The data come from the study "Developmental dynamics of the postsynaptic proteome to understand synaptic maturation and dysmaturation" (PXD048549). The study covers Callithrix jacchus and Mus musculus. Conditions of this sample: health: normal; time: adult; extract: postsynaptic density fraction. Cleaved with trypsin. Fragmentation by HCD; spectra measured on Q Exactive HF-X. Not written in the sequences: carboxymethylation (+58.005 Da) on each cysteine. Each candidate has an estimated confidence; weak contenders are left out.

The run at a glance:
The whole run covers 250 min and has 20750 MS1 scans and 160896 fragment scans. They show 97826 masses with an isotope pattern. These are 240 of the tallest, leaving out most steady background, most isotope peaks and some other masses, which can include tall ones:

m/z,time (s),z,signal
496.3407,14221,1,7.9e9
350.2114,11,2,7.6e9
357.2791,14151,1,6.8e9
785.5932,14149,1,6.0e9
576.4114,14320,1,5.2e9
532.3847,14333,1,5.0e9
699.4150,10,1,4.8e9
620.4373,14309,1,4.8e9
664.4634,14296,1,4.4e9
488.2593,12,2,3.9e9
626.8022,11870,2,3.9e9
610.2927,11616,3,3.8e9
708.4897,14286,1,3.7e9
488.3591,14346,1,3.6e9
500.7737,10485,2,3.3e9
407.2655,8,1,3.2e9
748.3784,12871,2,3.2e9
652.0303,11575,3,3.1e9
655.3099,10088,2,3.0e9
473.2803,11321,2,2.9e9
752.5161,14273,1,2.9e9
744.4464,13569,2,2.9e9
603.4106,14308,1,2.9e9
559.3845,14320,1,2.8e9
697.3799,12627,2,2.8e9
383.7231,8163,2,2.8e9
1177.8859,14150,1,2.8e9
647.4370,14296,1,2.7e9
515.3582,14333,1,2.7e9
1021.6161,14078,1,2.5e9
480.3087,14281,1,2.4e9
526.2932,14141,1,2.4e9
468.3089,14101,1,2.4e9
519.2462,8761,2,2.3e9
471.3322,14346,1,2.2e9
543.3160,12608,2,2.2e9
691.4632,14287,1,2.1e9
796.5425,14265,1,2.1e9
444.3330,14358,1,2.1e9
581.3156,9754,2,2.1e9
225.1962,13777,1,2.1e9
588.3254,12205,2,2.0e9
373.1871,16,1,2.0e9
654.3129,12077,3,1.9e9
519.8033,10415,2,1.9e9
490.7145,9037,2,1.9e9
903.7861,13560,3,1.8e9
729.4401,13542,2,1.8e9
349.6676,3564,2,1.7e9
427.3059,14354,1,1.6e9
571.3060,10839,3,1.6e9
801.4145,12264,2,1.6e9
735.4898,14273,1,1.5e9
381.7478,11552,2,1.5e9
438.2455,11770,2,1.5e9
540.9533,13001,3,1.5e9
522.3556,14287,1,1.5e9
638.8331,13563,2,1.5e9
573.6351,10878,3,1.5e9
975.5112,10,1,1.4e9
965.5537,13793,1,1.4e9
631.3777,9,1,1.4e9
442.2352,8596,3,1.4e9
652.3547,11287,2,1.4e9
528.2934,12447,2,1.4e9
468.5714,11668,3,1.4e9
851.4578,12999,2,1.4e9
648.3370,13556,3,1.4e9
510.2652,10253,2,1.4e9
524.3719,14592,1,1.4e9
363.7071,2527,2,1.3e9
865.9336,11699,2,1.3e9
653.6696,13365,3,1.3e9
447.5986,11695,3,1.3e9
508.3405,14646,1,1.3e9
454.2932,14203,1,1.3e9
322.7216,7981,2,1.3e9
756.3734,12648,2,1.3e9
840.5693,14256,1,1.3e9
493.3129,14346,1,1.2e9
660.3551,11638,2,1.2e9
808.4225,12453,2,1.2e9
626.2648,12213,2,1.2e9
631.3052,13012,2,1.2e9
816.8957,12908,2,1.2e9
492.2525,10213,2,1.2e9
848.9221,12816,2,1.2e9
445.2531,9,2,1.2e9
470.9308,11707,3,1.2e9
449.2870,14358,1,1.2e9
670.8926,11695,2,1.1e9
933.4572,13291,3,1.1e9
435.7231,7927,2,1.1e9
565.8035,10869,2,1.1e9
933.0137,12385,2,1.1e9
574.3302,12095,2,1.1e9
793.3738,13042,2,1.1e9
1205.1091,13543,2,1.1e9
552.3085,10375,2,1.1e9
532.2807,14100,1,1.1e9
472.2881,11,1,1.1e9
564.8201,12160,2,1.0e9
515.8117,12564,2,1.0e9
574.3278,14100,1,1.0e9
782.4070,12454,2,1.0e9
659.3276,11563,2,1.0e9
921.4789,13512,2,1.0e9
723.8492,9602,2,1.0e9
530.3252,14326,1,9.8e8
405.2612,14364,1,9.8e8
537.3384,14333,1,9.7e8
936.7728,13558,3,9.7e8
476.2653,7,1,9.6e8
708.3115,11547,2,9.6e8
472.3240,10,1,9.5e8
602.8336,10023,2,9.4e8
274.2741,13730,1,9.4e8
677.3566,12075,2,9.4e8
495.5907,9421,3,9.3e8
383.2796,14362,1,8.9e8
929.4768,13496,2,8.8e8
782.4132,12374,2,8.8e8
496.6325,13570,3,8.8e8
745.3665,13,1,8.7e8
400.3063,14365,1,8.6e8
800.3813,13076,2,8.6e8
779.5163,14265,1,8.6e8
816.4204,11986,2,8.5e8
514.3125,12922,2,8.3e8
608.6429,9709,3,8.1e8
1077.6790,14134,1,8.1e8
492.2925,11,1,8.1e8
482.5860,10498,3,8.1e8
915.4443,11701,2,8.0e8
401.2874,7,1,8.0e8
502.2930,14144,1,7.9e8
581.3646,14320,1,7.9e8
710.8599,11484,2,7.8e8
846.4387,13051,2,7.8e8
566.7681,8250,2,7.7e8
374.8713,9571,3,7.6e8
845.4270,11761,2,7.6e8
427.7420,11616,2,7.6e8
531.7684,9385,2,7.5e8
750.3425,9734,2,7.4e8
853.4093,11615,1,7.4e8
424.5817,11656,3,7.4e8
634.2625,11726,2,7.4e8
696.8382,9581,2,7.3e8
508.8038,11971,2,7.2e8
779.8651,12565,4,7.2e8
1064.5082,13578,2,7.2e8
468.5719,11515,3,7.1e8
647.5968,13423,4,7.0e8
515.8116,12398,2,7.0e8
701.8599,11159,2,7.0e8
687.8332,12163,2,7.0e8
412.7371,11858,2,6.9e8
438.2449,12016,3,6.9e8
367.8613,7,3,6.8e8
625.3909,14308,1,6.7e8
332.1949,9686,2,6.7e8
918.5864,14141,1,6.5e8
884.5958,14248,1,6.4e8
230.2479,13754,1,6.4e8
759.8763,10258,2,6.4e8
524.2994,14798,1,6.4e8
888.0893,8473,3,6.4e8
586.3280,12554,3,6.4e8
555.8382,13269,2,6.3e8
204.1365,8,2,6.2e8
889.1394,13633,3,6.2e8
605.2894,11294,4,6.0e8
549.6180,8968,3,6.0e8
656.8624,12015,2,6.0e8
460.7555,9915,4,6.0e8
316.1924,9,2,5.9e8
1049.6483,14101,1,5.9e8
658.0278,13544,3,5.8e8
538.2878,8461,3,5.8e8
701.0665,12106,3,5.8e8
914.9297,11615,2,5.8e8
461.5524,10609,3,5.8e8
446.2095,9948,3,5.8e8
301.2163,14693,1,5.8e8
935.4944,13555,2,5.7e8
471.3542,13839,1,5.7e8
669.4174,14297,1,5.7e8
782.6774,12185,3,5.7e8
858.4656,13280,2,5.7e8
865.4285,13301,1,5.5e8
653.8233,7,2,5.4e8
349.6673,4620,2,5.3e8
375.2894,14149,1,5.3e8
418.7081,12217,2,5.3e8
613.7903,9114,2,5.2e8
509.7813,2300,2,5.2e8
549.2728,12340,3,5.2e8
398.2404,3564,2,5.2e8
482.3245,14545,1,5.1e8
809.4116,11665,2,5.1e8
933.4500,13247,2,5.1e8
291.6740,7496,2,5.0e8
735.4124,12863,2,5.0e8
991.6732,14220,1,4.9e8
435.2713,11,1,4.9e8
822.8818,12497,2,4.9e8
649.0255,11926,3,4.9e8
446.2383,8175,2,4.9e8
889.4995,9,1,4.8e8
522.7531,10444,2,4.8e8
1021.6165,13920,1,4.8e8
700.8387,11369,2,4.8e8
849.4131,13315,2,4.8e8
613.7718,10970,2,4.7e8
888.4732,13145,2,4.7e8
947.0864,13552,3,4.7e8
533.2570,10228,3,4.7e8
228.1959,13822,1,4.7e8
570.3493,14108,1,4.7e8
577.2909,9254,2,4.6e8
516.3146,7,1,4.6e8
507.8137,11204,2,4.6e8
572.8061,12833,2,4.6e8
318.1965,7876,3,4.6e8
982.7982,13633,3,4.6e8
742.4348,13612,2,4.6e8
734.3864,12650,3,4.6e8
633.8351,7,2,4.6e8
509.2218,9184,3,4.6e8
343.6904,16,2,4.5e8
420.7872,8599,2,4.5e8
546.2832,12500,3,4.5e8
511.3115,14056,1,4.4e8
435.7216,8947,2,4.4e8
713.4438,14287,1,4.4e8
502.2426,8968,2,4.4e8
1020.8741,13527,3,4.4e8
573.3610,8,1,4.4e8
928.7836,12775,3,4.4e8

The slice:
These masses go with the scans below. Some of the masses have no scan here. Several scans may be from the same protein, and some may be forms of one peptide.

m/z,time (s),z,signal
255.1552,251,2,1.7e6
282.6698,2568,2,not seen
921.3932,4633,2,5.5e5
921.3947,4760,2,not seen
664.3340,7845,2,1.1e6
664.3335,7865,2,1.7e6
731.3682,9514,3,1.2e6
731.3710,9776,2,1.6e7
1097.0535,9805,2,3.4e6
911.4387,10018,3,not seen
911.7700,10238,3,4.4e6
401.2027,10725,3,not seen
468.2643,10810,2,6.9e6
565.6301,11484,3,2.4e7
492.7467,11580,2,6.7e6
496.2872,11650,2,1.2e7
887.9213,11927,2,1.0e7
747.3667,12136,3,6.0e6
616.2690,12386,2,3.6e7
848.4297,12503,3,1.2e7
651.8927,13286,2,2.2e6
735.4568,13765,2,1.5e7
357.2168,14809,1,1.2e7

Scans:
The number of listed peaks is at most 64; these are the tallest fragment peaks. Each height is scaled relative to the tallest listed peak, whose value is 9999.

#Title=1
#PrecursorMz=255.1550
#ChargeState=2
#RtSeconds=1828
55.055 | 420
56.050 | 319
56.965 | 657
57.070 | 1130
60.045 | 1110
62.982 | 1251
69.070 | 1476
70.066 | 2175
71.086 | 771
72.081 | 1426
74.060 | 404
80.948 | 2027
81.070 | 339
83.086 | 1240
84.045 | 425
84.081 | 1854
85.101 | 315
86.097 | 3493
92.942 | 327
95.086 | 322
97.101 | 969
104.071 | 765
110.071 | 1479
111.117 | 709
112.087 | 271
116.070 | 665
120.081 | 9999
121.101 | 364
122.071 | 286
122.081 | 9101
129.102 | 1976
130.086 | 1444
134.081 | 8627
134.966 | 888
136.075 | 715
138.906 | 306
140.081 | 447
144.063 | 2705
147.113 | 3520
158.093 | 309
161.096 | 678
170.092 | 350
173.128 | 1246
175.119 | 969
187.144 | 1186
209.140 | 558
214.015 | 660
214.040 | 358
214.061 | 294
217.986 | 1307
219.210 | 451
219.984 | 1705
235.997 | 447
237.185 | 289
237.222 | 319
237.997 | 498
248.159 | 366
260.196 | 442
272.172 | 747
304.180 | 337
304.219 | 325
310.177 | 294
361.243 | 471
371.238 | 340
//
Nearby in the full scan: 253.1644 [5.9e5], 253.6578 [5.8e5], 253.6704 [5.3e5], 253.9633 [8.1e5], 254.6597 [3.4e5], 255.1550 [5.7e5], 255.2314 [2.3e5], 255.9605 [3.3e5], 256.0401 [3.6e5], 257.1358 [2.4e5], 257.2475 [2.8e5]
What each peak is: no assignments
Candidates: none found

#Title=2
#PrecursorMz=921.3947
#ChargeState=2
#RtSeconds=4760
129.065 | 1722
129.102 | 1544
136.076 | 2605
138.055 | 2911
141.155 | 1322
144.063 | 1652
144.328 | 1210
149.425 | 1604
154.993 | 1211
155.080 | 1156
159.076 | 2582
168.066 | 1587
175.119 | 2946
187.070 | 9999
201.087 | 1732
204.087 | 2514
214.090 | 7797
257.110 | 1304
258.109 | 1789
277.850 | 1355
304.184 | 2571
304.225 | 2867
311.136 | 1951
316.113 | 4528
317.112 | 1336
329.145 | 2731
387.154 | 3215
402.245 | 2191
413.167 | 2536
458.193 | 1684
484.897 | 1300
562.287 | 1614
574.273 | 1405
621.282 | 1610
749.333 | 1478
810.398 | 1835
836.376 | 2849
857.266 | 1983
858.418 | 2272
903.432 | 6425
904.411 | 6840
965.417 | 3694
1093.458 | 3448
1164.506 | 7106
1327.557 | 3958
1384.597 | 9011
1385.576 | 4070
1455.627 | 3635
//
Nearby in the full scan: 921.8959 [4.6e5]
What each peak is: 621.282: y5, 749.333: y6, 836.376: y7, 965.417: y8, 1164.506: y10, 1327.557: y11, 1384.597: y12, 1455.627: y13, 187.070: b2, 316.113: b3, 387.154: b4, 458.193: b5, 1093.458: b11, 159.076: a2, 129.065: int(AG), 201.087: int(EA), 258.109: int(QE), 311.136: int(AQE-H2O), 329.145: int(AQE), 136.076: immonium Y
Candidates: {"GEEAAGYAQESQREETS": "very high, 99%"}

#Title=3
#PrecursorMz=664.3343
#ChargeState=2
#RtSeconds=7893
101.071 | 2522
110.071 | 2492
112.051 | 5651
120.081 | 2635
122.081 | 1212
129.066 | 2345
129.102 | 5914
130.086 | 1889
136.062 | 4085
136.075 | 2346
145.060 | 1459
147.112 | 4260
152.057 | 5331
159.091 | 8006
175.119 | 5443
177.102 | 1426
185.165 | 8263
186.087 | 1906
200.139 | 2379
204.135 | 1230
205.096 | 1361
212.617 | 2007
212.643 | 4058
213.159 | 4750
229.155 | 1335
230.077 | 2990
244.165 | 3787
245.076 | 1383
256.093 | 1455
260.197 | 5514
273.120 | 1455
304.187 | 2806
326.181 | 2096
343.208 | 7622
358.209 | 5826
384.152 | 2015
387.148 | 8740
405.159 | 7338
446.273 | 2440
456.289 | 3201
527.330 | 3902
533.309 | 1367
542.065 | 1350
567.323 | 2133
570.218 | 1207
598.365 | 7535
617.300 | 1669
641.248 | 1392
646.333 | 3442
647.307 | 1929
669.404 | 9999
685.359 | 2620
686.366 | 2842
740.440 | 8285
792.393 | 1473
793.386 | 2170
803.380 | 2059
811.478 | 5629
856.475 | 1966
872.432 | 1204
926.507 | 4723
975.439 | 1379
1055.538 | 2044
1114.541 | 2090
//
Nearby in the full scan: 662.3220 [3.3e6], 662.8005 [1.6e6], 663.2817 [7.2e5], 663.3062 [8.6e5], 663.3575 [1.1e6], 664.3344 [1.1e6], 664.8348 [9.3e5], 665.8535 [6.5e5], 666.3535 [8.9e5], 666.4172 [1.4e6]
What each peak is: 175.119: y1, 343.208: y3, 456.289: y4, 527.330: y5, 598.365: y6, 669.404: y7, 740.440: y8, 811.478: y9, 926.507: y10, 1055.538: y11, 129.066: b2, 186.087: b3, 273.120: b4, 326.181: y3-NH3, 384.152: b5-H2O, 570.218: b7-H2O, 641.248: b8-H2O, 101.071: a2, 387.148: int(EDAA)
Candidates: {"GAGSEDAAAAALPAR": "very high, 99%"}

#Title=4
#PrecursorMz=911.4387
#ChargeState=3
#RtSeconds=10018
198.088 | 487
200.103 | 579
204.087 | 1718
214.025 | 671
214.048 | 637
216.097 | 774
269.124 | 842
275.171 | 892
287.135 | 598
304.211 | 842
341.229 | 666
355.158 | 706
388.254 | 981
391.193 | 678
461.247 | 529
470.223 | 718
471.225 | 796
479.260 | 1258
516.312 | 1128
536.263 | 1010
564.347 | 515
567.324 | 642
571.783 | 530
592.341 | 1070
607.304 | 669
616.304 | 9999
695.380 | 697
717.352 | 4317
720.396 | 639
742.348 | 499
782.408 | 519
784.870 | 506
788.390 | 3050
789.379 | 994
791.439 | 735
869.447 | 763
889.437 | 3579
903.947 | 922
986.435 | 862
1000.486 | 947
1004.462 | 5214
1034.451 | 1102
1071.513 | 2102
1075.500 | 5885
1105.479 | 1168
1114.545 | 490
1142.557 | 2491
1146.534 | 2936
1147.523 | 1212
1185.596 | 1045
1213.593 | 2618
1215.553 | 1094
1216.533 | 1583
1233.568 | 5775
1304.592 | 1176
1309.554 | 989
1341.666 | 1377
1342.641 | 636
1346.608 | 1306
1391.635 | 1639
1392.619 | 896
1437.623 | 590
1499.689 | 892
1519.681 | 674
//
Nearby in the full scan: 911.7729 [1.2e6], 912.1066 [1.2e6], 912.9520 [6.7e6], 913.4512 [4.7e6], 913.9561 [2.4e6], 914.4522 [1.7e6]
What each peak is: 391.193: y3, 616.304: y6, 717.352: y7, 788.390: y8, 889.437: y9, 1004.462: y10, 1075.500: y11, 1146.534: y12, 1233.568: y13, 1304.592: y14, 1391.635: y15, 1519.681: y16, 341.229: b3, 567.324: b5, 695.380: b6, 782.408: b7, 869.447: b8, 1000.486: b9, 1071.513: b10, 536.263: b10^2+, 1142.557: b11, 571.783: b11^2+, 1213.593: b12, 607.304: b12^2+, 1341.666: b13, 1215.553: y13-H2O, 1216.533: y13-NH3, 784.870: b16-H2O^2+, 1185.596: a12, 198.088: int(QS-H2O), 200.103: int(AQ), 216.097: int(QS), 269.124: int(AQS-H2O), 287.135: int(AQS), 355.158: int(PEQ)
Candidates: {"LRAPEQSSMAAAQSASAADTATPGATDR": "very high, 99%"}

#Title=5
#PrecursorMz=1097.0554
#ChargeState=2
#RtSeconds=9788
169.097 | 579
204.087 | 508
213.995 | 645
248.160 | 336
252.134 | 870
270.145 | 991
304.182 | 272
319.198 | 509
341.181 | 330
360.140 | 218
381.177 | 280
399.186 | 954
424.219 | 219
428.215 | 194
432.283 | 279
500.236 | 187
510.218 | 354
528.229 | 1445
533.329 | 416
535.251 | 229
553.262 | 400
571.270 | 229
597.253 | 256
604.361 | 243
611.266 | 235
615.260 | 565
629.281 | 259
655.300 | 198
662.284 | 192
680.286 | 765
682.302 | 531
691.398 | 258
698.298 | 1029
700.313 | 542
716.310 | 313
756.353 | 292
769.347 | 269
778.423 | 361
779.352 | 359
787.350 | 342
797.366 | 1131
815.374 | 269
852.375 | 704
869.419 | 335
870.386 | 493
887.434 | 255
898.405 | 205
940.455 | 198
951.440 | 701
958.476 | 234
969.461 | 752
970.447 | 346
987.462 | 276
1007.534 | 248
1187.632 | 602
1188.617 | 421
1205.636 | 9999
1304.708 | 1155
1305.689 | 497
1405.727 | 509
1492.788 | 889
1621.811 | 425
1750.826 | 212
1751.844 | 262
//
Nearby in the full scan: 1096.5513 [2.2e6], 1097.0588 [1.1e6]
What each peak is: 248.160: y2, 319.198: y3, 432.283: y4, 533.329: y5, 604.361: y6, 691.398: y7, 778.423: y8, 1007.534: y10, 1205.636: y12, 1304.708: y13, 1492.788: y15, 1621.811: y16, 270.145: b3, 341.181: b4, 571.270: b6, 700.313: b7, 787.350: b8, 987.462: b10, 1187.632: y12-H2O, 1188.617: y12-NH3, 252.134: b3-H2O, 424.219: b5-H2O, 553.262: b6-H2O, 682.302: b7-H2O, 769.347: b8-H2O, 870.386: b9-H2O, 969.461: b10-H2O, 169.097: int(PA), 360.140: int(TEE), 399.186: int(PATE), 428.215: int(PTTQ), 528.229: int(PATEE), 615.260: int(PATEES)
Candidates: {"ATPATEESTVPTTQSSATLATK at M+1": "very high, 98%"}

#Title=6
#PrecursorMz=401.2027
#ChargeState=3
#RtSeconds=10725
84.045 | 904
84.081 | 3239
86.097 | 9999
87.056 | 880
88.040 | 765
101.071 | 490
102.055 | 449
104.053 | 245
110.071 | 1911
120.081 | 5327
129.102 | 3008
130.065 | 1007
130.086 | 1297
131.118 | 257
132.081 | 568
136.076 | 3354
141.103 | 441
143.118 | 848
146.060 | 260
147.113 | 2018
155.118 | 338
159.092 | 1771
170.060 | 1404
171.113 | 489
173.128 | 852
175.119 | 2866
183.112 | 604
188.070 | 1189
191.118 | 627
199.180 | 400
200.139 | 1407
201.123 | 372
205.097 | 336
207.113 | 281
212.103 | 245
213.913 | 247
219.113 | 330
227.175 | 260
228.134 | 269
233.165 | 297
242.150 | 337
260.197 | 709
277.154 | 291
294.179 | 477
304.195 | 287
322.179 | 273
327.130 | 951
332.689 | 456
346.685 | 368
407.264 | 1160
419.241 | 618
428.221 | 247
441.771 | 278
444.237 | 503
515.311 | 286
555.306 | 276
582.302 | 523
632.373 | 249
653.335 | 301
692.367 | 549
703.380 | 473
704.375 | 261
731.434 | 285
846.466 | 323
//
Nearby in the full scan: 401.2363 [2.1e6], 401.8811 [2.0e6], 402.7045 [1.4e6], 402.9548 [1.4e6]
What each peak is: no assignments
Candidates: unassigned

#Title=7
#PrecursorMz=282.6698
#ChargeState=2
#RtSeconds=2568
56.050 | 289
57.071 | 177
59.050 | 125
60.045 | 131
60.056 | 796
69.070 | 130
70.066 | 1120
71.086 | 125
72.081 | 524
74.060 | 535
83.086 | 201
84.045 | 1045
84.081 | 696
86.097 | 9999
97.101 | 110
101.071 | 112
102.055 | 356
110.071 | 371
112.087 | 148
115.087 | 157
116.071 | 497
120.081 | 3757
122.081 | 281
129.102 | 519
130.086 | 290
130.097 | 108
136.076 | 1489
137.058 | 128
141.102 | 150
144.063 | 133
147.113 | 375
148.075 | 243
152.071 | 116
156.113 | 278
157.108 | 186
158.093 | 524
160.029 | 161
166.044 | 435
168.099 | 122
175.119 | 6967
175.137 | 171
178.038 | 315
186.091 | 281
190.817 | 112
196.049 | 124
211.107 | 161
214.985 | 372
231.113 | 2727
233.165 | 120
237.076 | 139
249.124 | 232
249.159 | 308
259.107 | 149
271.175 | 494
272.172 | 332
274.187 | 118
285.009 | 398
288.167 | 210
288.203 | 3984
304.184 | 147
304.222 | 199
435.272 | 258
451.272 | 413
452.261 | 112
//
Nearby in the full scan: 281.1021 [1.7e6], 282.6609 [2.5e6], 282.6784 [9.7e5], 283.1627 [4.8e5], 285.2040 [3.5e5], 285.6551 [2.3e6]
What each peak is: no assignments
Candidates: not identified

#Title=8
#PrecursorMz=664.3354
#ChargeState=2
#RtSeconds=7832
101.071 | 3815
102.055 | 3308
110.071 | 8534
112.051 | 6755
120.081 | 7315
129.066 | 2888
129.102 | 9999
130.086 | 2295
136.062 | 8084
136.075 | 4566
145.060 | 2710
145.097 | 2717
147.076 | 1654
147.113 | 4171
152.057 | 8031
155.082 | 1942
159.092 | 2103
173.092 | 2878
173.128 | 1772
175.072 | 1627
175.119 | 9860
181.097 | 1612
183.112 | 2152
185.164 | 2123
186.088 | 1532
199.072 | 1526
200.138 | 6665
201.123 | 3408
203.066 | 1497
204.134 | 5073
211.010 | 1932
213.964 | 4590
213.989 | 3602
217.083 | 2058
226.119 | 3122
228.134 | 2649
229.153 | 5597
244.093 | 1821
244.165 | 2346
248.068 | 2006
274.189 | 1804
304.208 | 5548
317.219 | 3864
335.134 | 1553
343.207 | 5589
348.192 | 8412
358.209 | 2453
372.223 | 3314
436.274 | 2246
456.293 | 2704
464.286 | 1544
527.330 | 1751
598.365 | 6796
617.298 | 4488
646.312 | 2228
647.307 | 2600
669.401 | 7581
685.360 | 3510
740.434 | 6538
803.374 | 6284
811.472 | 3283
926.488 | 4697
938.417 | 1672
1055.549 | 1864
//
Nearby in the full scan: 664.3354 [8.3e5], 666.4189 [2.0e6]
The same precursor as scan 3. The peaks in common include that scan's y4, y5, y6, y7, y8, y9, y10 and y11.
What each peak is: 175.119: y1, 343.207: y3, 456.293: y4, 527.330: y5, 598.365: y6, 669.401: y7, 740.434: y8, 811.472: y9, 926.488: y10, 1055.549: y11, 129.066: b2, 186.088: b3, 101.071: a2, 102.055: immonium E
Candidates: {"GAGSEDAAAAALPAR": "very high, 99%"}

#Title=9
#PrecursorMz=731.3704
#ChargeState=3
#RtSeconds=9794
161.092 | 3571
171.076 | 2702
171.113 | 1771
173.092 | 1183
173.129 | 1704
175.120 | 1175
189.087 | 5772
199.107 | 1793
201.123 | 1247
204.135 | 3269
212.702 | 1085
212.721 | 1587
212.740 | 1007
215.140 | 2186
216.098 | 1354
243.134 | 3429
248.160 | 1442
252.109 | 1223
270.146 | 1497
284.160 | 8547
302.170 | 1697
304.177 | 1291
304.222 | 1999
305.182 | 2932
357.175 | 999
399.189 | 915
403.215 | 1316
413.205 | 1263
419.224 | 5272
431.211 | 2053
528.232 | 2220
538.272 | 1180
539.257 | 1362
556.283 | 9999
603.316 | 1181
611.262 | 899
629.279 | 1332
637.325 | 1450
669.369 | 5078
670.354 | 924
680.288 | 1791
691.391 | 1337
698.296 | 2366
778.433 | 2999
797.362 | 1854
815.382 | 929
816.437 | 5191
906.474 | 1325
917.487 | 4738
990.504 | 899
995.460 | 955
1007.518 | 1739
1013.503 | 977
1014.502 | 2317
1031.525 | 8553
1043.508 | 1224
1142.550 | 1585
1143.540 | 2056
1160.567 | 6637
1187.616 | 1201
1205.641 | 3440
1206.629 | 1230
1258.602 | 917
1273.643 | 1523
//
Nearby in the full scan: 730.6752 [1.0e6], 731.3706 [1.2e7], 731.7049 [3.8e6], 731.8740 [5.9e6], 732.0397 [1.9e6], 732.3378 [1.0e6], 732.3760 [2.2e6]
What each peak is: 248.160: y2, 691.391: y7, 778.433: y8, 906.474: y9, 1007.518: y10, 1205.641: y12, 603.316: y12^2+, 173.092: b2, 270.146: b3, 302.170: y3-NH3, 990.504: y10-NH3, 1187.616: y12-H2O
Candidates: {"ATPATEESTVPTTQSSATLATK": "high, 90%"}

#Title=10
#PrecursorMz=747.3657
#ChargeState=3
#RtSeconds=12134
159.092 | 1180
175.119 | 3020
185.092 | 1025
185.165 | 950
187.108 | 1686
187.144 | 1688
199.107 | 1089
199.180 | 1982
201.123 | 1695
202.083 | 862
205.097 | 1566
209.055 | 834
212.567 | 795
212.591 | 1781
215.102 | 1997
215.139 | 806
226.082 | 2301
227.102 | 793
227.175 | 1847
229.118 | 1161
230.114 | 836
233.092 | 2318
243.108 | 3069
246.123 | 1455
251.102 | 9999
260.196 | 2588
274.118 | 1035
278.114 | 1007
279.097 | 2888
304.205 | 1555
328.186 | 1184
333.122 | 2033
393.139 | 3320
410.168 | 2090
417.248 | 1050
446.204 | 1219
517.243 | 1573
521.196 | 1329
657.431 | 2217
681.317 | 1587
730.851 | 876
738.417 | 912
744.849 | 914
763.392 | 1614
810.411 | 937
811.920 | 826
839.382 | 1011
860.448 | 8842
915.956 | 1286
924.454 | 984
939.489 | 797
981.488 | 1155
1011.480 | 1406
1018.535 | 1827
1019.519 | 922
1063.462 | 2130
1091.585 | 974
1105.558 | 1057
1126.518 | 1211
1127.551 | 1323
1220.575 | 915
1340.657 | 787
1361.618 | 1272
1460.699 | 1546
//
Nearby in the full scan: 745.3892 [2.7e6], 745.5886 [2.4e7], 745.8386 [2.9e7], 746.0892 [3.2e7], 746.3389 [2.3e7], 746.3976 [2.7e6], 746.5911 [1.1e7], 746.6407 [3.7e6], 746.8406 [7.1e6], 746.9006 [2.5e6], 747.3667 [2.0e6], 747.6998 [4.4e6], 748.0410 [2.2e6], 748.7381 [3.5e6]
What each peak is: 260.196: y2, 657.431: y6, 811.920: y14^2+, 860.448: y15^2+, 981.488: y17^2+, 279.097: b2, 393.139: b3, 521.196: b4, 915.956: y16-NH3^2+, 251.102: a2
Candidates: {"N[+0.9840]YNQPSEVTDRYDLGQVIK": "moderate, 80%", "NYN[+0.9840]QPSEVTDRYDLGQVIK": "very low, 5%"}

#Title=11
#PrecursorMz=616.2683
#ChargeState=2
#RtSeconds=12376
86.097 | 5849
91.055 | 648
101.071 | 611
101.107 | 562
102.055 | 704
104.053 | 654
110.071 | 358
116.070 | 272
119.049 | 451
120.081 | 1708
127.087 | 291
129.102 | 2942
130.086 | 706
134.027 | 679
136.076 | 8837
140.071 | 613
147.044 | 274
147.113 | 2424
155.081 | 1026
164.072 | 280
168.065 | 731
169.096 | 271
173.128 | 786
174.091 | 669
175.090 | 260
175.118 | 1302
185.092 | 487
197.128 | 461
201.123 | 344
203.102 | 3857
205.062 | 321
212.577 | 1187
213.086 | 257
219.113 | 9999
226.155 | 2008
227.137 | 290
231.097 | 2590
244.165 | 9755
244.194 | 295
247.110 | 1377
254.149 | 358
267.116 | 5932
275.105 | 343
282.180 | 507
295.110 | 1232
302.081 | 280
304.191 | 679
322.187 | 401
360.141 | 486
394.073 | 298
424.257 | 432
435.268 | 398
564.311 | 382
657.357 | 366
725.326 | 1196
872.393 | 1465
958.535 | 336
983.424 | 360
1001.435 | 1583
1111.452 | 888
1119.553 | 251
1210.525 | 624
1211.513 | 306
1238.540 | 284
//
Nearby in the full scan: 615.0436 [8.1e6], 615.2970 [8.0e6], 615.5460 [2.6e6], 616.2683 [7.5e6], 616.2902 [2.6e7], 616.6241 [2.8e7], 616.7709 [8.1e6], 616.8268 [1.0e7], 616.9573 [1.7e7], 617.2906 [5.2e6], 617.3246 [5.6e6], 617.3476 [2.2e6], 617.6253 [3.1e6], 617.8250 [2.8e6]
What each peak is: 175.118: y1, 322.187: y2, 435.268: y3, 564.311: y4, 725.326: y5, 872.393: y6, 1001.435: y7, 231.097: b2, 360.141: b3, 983.424: y7-H2O, 213.086: b2-H2O, 203.102: a2, 86.097: immonium L/I, 102.055: immonium E, 120.081: immonium F
Candidates: {"TEEFCEIFR": "very high, 99%"}

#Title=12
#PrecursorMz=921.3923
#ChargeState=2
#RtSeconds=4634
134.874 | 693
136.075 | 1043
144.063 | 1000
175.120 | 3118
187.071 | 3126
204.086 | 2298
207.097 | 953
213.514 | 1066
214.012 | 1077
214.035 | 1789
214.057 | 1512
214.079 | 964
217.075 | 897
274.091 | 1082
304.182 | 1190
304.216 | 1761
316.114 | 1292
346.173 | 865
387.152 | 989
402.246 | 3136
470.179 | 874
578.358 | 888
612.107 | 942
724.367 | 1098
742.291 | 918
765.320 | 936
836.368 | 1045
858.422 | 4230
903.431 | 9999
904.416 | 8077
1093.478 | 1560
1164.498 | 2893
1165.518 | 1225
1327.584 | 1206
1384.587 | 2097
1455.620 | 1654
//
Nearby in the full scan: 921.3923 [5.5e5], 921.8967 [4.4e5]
Same precursor as scan 2, but 2 min earlier. The peaks in common include scan 2's b2, b3, b4, y7, y10, y11, y12 and y13.
What each peak is: 207.097: y2, 836.368: y7, 1093.478: y9, 1164.498: y10, 1327.584: y11, 1384.587: y12, 1455.620: y13, 187.071: b2, 316.114: b3, 387.152: b4, 136.075: immonium Y
Candidates: {"GEEAAGYAQESQREETS": "very high, 99%"}

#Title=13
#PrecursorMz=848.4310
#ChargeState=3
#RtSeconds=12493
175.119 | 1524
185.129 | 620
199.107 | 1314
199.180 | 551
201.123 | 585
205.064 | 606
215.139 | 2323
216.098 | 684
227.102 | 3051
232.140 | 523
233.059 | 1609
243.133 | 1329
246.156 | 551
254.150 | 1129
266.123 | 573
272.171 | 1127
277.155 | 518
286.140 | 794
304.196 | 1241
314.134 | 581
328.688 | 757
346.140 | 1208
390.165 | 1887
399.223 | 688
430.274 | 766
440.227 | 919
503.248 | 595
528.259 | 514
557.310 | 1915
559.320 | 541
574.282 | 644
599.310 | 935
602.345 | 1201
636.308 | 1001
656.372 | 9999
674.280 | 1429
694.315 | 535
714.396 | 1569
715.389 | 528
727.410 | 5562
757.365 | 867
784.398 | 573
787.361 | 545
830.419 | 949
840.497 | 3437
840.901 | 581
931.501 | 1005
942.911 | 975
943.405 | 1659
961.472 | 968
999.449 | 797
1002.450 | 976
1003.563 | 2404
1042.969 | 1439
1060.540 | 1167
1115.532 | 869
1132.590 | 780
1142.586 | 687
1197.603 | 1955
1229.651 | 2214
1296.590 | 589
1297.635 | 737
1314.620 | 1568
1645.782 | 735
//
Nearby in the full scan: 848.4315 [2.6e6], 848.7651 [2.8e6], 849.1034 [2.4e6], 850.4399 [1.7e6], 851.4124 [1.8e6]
What each peak is: 175.119: y1, 232.140: y2, 430.274: y4, 559.320: y5, 656.372: y6, 328.688: y6^2+, 727.410: y7, 840.497: y8, 1003.563: y9, 1132.590: y10, 1229.651: y11, 1645.782: y15, 243.133: b2, 528.259: b5, 1314.620: b12, 1296.590: b12-H2O, 215.139: a2, 185.129: int(LA), 199.107: int(TP), 227.102: int(EP), 277.155: int(YL), 286.140: int(N[+0.9840]GL), 390.165: int(PEY), 399.223: int(N[+0.9840]GLI), 503.248: int(PEYL), 574.282: int(PEYLA)
Candidates: {"LEN[+0.9840]GLIKEPCGTPEYLAPEVVGR": "high, 95%"}

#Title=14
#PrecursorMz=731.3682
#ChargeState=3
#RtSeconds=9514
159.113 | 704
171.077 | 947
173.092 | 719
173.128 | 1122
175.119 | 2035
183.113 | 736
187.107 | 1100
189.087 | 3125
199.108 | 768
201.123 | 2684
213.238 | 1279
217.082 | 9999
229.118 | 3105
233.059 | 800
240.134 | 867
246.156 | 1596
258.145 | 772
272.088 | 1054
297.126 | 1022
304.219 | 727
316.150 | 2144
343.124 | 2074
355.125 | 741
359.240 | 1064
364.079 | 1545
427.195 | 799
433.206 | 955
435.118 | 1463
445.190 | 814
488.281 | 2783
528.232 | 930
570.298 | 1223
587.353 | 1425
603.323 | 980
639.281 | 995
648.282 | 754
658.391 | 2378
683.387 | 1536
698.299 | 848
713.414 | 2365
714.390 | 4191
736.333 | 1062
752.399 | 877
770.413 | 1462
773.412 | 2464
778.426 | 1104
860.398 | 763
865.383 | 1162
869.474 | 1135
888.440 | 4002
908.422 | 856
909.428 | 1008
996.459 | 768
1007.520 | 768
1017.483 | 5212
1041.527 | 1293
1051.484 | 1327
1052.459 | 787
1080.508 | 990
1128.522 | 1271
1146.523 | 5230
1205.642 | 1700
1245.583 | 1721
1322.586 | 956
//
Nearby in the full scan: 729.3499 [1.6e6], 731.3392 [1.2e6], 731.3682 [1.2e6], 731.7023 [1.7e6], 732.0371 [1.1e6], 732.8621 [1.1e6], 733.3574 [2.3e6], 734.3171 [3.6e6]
Same precursor as scan 9, but 5 min earlier. Recurring here: that scan's b2, y8, y10, y12 and y12^2+.
What each peak is: 778.426: y8, 1007.520: y10, 1205.642: y12, 603.323: y12^2+, 173.092: b2
Candidates: {"ATPATEESTVPTTQSSATLATK": "low, 60%"}

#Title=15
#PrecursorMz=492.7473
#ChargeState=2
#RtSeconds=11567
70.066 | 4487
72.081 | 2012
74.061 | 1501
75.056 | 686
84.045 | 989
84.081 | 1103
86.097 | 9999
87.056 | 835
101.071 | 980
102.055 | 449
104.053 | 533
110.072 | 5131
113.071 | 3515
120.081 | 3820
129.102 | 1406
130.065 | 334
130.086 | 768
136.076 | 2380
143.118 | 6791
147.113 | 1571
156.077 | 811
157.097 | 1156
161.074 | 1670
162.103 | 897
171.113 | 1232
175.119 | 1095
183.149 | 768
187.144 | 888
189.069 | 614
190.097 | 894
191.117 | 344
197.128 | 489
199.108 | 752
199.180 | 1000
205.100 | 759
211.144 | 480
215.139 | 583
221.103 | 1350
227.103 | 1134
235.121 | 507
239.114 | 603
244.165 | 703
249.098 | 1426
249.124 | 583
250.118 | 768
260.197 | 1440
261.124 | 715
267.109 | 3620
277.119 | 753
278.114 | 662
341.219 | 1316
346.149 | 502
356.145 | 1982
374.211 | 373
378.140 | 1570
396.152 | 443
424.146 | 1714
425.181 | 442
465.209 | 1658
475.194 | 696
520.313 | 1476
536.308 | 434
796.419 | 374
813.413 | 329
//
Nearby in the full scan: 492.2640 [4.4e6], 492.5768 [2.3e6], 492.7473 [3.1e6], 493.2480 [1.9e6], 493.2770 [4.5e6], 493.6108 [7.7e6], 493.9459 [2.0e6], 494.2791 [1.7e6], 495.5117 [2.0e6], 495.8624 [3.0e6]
What each peak is: 147.113: y1, 260.197: y2, 520.313: y4, 796.419: y6, 189.069: b2, 129.102: y1-H2O, 130.086: y1-NH3, 161.074: a2, 70.066: immonium P, 84.045: immonium E-H2O, 84.081: immonium K-NH3, 86.097: immonium L/I, 102.055: immonium E, 104.053: immonium M, 120.081: immonium F, 136.076: immonium Y
Candidates: {"GMFEPYLK": "very high, 98%"}

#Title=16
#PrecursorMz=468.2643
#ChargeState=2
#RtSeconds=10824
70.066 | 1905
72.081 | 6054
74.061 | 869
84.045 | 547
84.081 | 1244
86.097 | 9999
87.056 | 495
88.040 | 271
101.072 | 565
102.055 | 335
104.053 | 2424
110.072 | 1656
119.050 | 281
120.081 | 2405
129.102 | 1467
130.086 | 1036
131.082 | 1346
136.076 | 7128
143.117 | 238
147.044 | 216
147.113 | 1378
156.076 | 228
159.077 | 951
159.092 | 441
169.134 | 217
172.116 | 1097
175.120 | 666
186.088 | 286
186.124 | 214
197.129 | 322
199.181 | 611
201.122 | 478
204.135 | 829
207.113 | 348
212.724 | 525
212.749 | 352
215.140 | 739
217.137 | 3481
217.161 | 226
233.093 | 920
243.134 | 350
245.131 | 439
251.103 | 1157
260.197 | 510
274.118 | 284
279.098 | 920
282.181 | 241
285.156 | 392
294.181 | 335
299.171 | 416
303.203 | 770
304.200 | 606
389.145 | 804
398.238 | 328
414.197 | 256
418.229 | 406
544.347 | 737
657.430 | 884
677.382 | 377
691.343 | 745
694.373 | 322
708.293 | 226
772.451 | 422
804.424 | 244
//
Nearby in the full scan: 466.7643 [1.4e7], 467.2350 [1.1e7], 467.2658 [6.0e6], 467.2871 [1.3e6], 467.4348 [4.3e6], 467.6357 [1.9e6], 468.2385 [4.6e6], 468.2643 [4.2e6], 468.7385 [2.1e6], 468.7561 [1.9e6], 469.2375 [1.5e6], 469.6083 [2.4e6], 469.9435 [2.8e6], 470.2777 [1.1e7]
What each peak is: 147.113: y1, 260.197: y2, 544.347: y5, 657.430: y6, 772.451: y7, 279.098: b2, 129.102: y1-H2O, 130.086: y1-NH3, 251.103: a2, 186.088: int(GQ), 285.156: int(GQV), 299.171: int(LGQ), 398.238: int(LGQV), 414.197: int(DLGQ), 72.081: immonium V, 84.045: immonium Q-NH3, 84.081: immonium K-NH3, 86.097: immonium L/I, 88.040: immonium D, 101.072: immonium Q, 136.076: immonium Y
Candidates: {"YDLGQVIK": "very high, 99%"}

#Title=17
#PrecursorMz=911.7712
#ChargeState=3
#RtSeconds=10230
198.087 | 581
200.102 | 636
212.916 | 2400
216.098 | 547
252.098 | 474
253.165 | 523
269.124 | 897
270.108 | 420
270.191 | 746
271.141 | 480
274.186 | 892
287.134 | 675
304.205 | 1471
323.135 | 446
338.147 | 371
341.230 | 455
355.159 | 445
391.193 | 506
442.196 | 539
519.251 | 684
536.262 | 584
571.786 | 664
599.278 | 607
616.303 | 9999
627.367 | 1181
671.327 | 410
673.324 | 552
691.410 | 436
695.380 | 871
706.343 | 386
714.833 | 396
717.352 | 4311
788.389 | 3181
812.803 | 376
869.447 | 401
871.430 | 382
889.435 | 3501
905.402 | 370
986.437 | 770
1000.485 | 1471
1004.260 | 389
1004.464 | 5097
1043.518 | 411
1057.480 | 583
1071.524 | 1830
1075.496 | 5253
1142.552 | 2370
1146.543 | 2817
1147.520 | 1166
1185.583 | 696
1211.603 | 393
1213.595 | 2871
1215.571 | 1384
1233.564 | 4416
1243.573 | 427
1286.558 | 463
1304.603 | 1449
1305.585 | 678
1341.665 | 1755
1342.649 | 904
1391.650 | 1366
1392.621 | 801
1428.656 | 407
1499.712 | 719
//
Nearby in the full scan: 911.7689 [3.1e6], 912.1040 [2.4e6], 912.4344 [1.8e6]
What each peak is: 391.193: y3, 519.251: y5, 616.303: y6, 717.352: y7, 788.389: y8, 889.435: y9, 1004.464: y10, 1075.496: y11, 1146.543: y12, 1233.564: y13, 1304.603: y14, 1391.650: y15, 270.191: b2, 341.230: b3, 695.380: b6, 869.447: b8, 1000.485: b9, 1071.524: b10, 536.262: b10^2+, 1142.552: b11, 571.786: b11^2+, 1213.595: b12, 1341.665: b13, 671.327: b13^2+, 1499.712: b15, 599.278: y6-NH3, 871.430: y9-H2O, 986.437: y10-H2O, 1057.480: y11-H2O, 1215.571: y13-H2O, 253.165: b2-NH3, 706.343: b14-NH3^2+, 198.087: int(QS-H2O), 200.102: int(AQ), 216.098: int(QS), 269.124: int(AQS-H2O), 271.141: int(AAQ), 287.134: int(AQS), 355.159: int(PEQ)
Candidates: {"LRAPEQSSMAAAQSASAADTATPGATDR at M+1": "very high, 99%"}

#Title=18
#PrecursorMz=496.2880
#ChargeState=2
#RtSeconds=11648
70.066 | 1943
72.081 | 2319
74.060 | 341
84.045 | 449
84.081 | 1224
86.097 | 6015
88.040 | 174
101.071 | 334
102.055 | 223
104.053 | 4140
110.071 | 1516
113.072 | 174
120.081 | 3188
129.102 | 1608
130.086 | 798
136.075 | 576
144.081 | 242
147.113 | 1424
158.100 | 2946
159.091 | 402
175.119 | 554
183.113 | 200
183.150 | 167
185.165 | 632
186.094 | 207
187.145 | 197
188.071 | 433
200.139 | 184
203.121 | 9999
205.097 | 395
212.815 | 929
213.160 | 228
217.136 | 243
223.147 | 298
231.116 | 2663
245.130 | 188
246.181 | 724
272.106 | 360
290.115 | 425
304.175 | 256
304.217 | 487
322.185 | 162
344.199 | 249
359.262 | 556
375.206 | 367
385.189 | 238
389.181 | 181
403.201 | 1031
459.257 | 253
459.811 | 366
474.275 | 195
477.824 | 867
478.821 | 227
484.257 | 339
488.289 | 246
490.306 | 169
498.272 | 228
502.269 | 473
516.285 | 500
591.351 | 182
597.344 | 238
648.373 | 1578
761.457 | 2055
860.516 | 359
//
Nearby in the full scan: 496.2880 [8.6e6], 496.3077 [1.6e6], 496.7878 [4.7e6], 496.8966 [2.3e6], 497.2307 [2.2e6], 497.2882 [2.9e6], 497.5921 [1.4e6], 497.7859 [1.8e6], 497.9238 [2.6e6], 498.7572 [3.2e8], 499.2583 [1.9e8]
What each peak is: 147.113: y1, 246.181: y2, 359.262: y3, 490.306: y4, 591.351: y5, 648.373: y6, 761.457: y7, 231.116: b2, 344.199: b3, 502.269: b5, 129.102: y1-H2O, 130.086: y1-NH3, 484.257: b5-H2O, 203.121: a2, 474.275: a5, 185.165: int(VI-CO), 213.160: int(VI), 217.136: int(ML-CO), 245.130: int(ML), 272.106: int(GTM-H2O), 290.115: int(GTM), 403.201: int(IGTM), 72.081: immonium V, 74.060: immonium T, 84.081: immonium K-NH3, 86.097: immonium L/I, 104.053: immonium M
Candidates: {"MVIGTMLVK": "very high, 99%"}

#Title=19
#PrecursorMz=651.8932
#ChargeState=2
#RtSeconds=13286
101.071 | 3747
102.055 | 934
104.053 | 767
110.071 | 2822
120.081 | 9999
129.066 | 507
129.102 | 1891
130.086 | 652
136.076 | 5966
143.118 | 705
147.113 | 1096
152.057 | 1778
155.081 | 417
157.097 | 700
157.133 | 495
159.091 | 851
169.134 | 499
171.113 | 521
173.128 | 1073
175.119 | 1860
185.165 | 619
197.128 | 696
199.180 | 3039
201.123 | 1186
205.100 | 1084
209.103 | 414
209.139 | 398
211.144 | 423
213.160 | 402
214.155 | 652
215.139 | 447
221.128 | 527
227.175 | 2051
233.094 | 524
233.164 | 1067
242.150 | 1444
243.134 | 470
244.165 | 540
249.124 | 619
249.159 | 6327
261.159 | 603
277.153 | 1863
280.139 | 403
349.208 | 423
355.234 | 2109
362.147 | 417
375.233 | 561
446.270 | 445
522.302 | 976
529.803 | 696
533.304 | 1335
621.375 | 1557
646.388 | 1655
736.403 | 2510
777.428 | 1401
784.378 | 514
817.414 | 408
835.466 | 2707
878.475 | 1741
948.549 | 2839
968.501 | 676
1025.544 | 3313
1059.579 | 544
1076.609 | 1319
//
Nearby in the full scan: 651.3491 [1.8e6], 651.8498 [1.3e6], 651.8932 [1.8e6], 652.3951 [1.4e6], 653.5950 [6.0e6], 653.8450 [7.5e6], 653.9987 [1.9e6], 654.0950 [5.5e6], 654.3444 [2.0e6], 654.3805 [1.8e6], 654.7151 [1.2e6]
What each peak is: 175.119: y1, 375.233: y3, 522.302: y4, 621.375: y5, 736.403: y6, 835.466: y7, 948.549: y8, 1076.609: y9, 227.175: b2, 355.234: b3, 1059.579: y9-NH3, 529.803: y9-H2O^2+, 199.180: a2, 101.071: immonium Q, 120.081: immonium F
Candidates: {"ILQLVDVFVTR": "very high, 99%"}

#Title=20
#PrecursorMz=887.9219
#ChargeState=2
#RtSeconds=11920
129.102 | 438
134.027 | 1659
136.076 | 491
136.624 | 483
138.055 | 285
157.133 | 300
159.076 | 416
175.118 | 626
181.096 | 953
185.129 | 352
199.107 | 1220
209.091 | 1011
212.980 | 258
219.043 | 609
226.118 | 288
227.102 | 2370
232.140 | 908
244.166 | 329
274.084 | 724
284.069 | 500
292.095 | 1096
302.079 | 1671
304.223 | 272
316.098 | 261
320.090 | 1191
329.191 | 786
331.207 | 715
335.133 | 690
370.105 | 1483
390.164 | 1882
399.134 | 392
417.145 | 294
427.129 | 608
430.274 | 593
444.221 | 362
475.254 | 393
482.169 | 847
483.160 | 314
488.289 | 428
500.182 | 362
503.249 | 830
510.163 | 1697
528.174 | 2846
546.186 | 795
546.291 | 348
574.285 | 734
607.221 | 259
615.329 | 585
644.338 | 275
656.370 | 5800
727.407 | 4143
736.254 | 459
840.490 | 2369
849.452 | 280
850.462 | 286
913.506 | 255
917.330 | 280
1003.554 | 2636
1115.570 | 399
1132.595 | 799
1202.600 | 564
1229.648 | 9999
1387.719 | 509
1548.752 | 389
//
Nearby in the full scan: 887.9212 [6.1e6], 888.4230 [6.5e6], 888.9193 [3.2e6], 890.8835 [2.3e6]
Compared with scan 13, the neutral mass is about 768.44 Da lighter. Shared peaks include that scan's y2, y4, y6, y7, y8, y9, y10 and y11. Moved by the same mass: scan 13's b12 to 546.186 (b5 here).
What each peak is: 175.118: y1, 232.140: y2, 331.207: y3, 430.274: y4, 656.370: y6, 727.407: y7, 840.490: y8, 1003.554: y9, 1132.595: y10, 1229.648: y11, 615.329: y11^2+, 1387.719: y13, 227.102: b2, 546.186: b5, 1115.570: y10-NH3, 209.091: b2-H2O, 370.105: b3-H2O, 427.129: b4-H2O, 528.174: b5-H2O, 917.330: b8-H2O, 199.107: a2, 157.133: int(LA-CO), 159.076: int(GT), 185.129: int(LA), 219.043: int(CG), 302.079: int(CGT-H2O), 316.098: int(PCG), 320.090: int(CGT), 390.164: int(PEY), 417.145: int(PCGT), 503.249: int(PEYL), 574.285: int(PEYLA), 136.076: immonium Y
Candidates: {"EPCGTPEYLAPEVVGR": "very high, 99%"}

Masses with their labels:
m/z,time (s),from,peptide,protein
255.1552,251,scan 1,unknown,-
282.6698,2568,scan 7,unknown,-
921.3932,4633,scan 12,GEEAAGYAQESQREETS,CAMKV
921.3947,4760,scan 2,GEEAAGYAQESQREETS,CAMKV
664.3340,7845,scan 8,GAGSEDAAAAALPAR,AP3B2
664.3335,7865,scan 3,GAGSEDAAAAALPAR,AP3B2
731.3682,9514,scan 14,ATPATEESTVPTTQSSATLATK (uncertain),"CAMKV, if the peptide is right"
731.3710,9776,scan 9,ATPATEESTVPTTQSSATLATK,CAMKV
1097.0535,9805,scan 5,ATPATEESTVPTTQSSATLATK at M+1,CAMKV
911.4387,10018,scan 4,LRAPEQSSMAAAQSASAADTATPGATDR,CAMKV
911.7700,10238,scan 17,LRAPEQSSMAAAQSASAADTATPGATDR at M+1,CAMKV
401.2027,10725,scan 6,unknown,-
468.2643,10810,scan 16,YDLGQVIK,CAMKV
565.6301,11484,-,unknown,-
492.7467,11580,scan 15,GMFEPYLK,AP3B2 (or a close relative)
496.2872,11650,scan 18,MVIGTMLVK,AP3B2
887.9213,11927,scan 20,EPCGTPEYLAPEVVGR,CAMKV
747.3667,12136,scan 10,N[+0.9840]YNQPSEVTDRYDLGQVIK (site uncertain),CAMKV
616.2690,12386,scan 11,TEEFCEIFR,CAMKV
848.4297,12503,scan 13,LEN[+0.9840]GLIKEPCGTPEYLAPEVVGR,CAMKV
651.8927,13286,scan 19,ILQLVDVFVTR,CAMKV
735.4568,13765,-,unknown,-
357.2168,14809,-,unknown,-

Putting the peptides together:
- Scans 2, 4, 5, 9, 10, 11, 12, 13, 16, 17, 19 and 20: 9 peptides of CaM kinase-like vesicle-associated protein (CAMKV, F7IMP2). These scans cover residues 13-40, 82-92, 172-194, 326-353, 400-421 and 451-467 of its 467 residues. Scan 14 may belong here too.
- Scans 3, 8, 15 and 18: 3 peptides of AP-3 complex subunit beta (AP3B2, F7IH39). These scans cover residues 322-336, 414-421 and 1111-1119 of its 1127 residues. 1 of the peptides could also come from a close relative.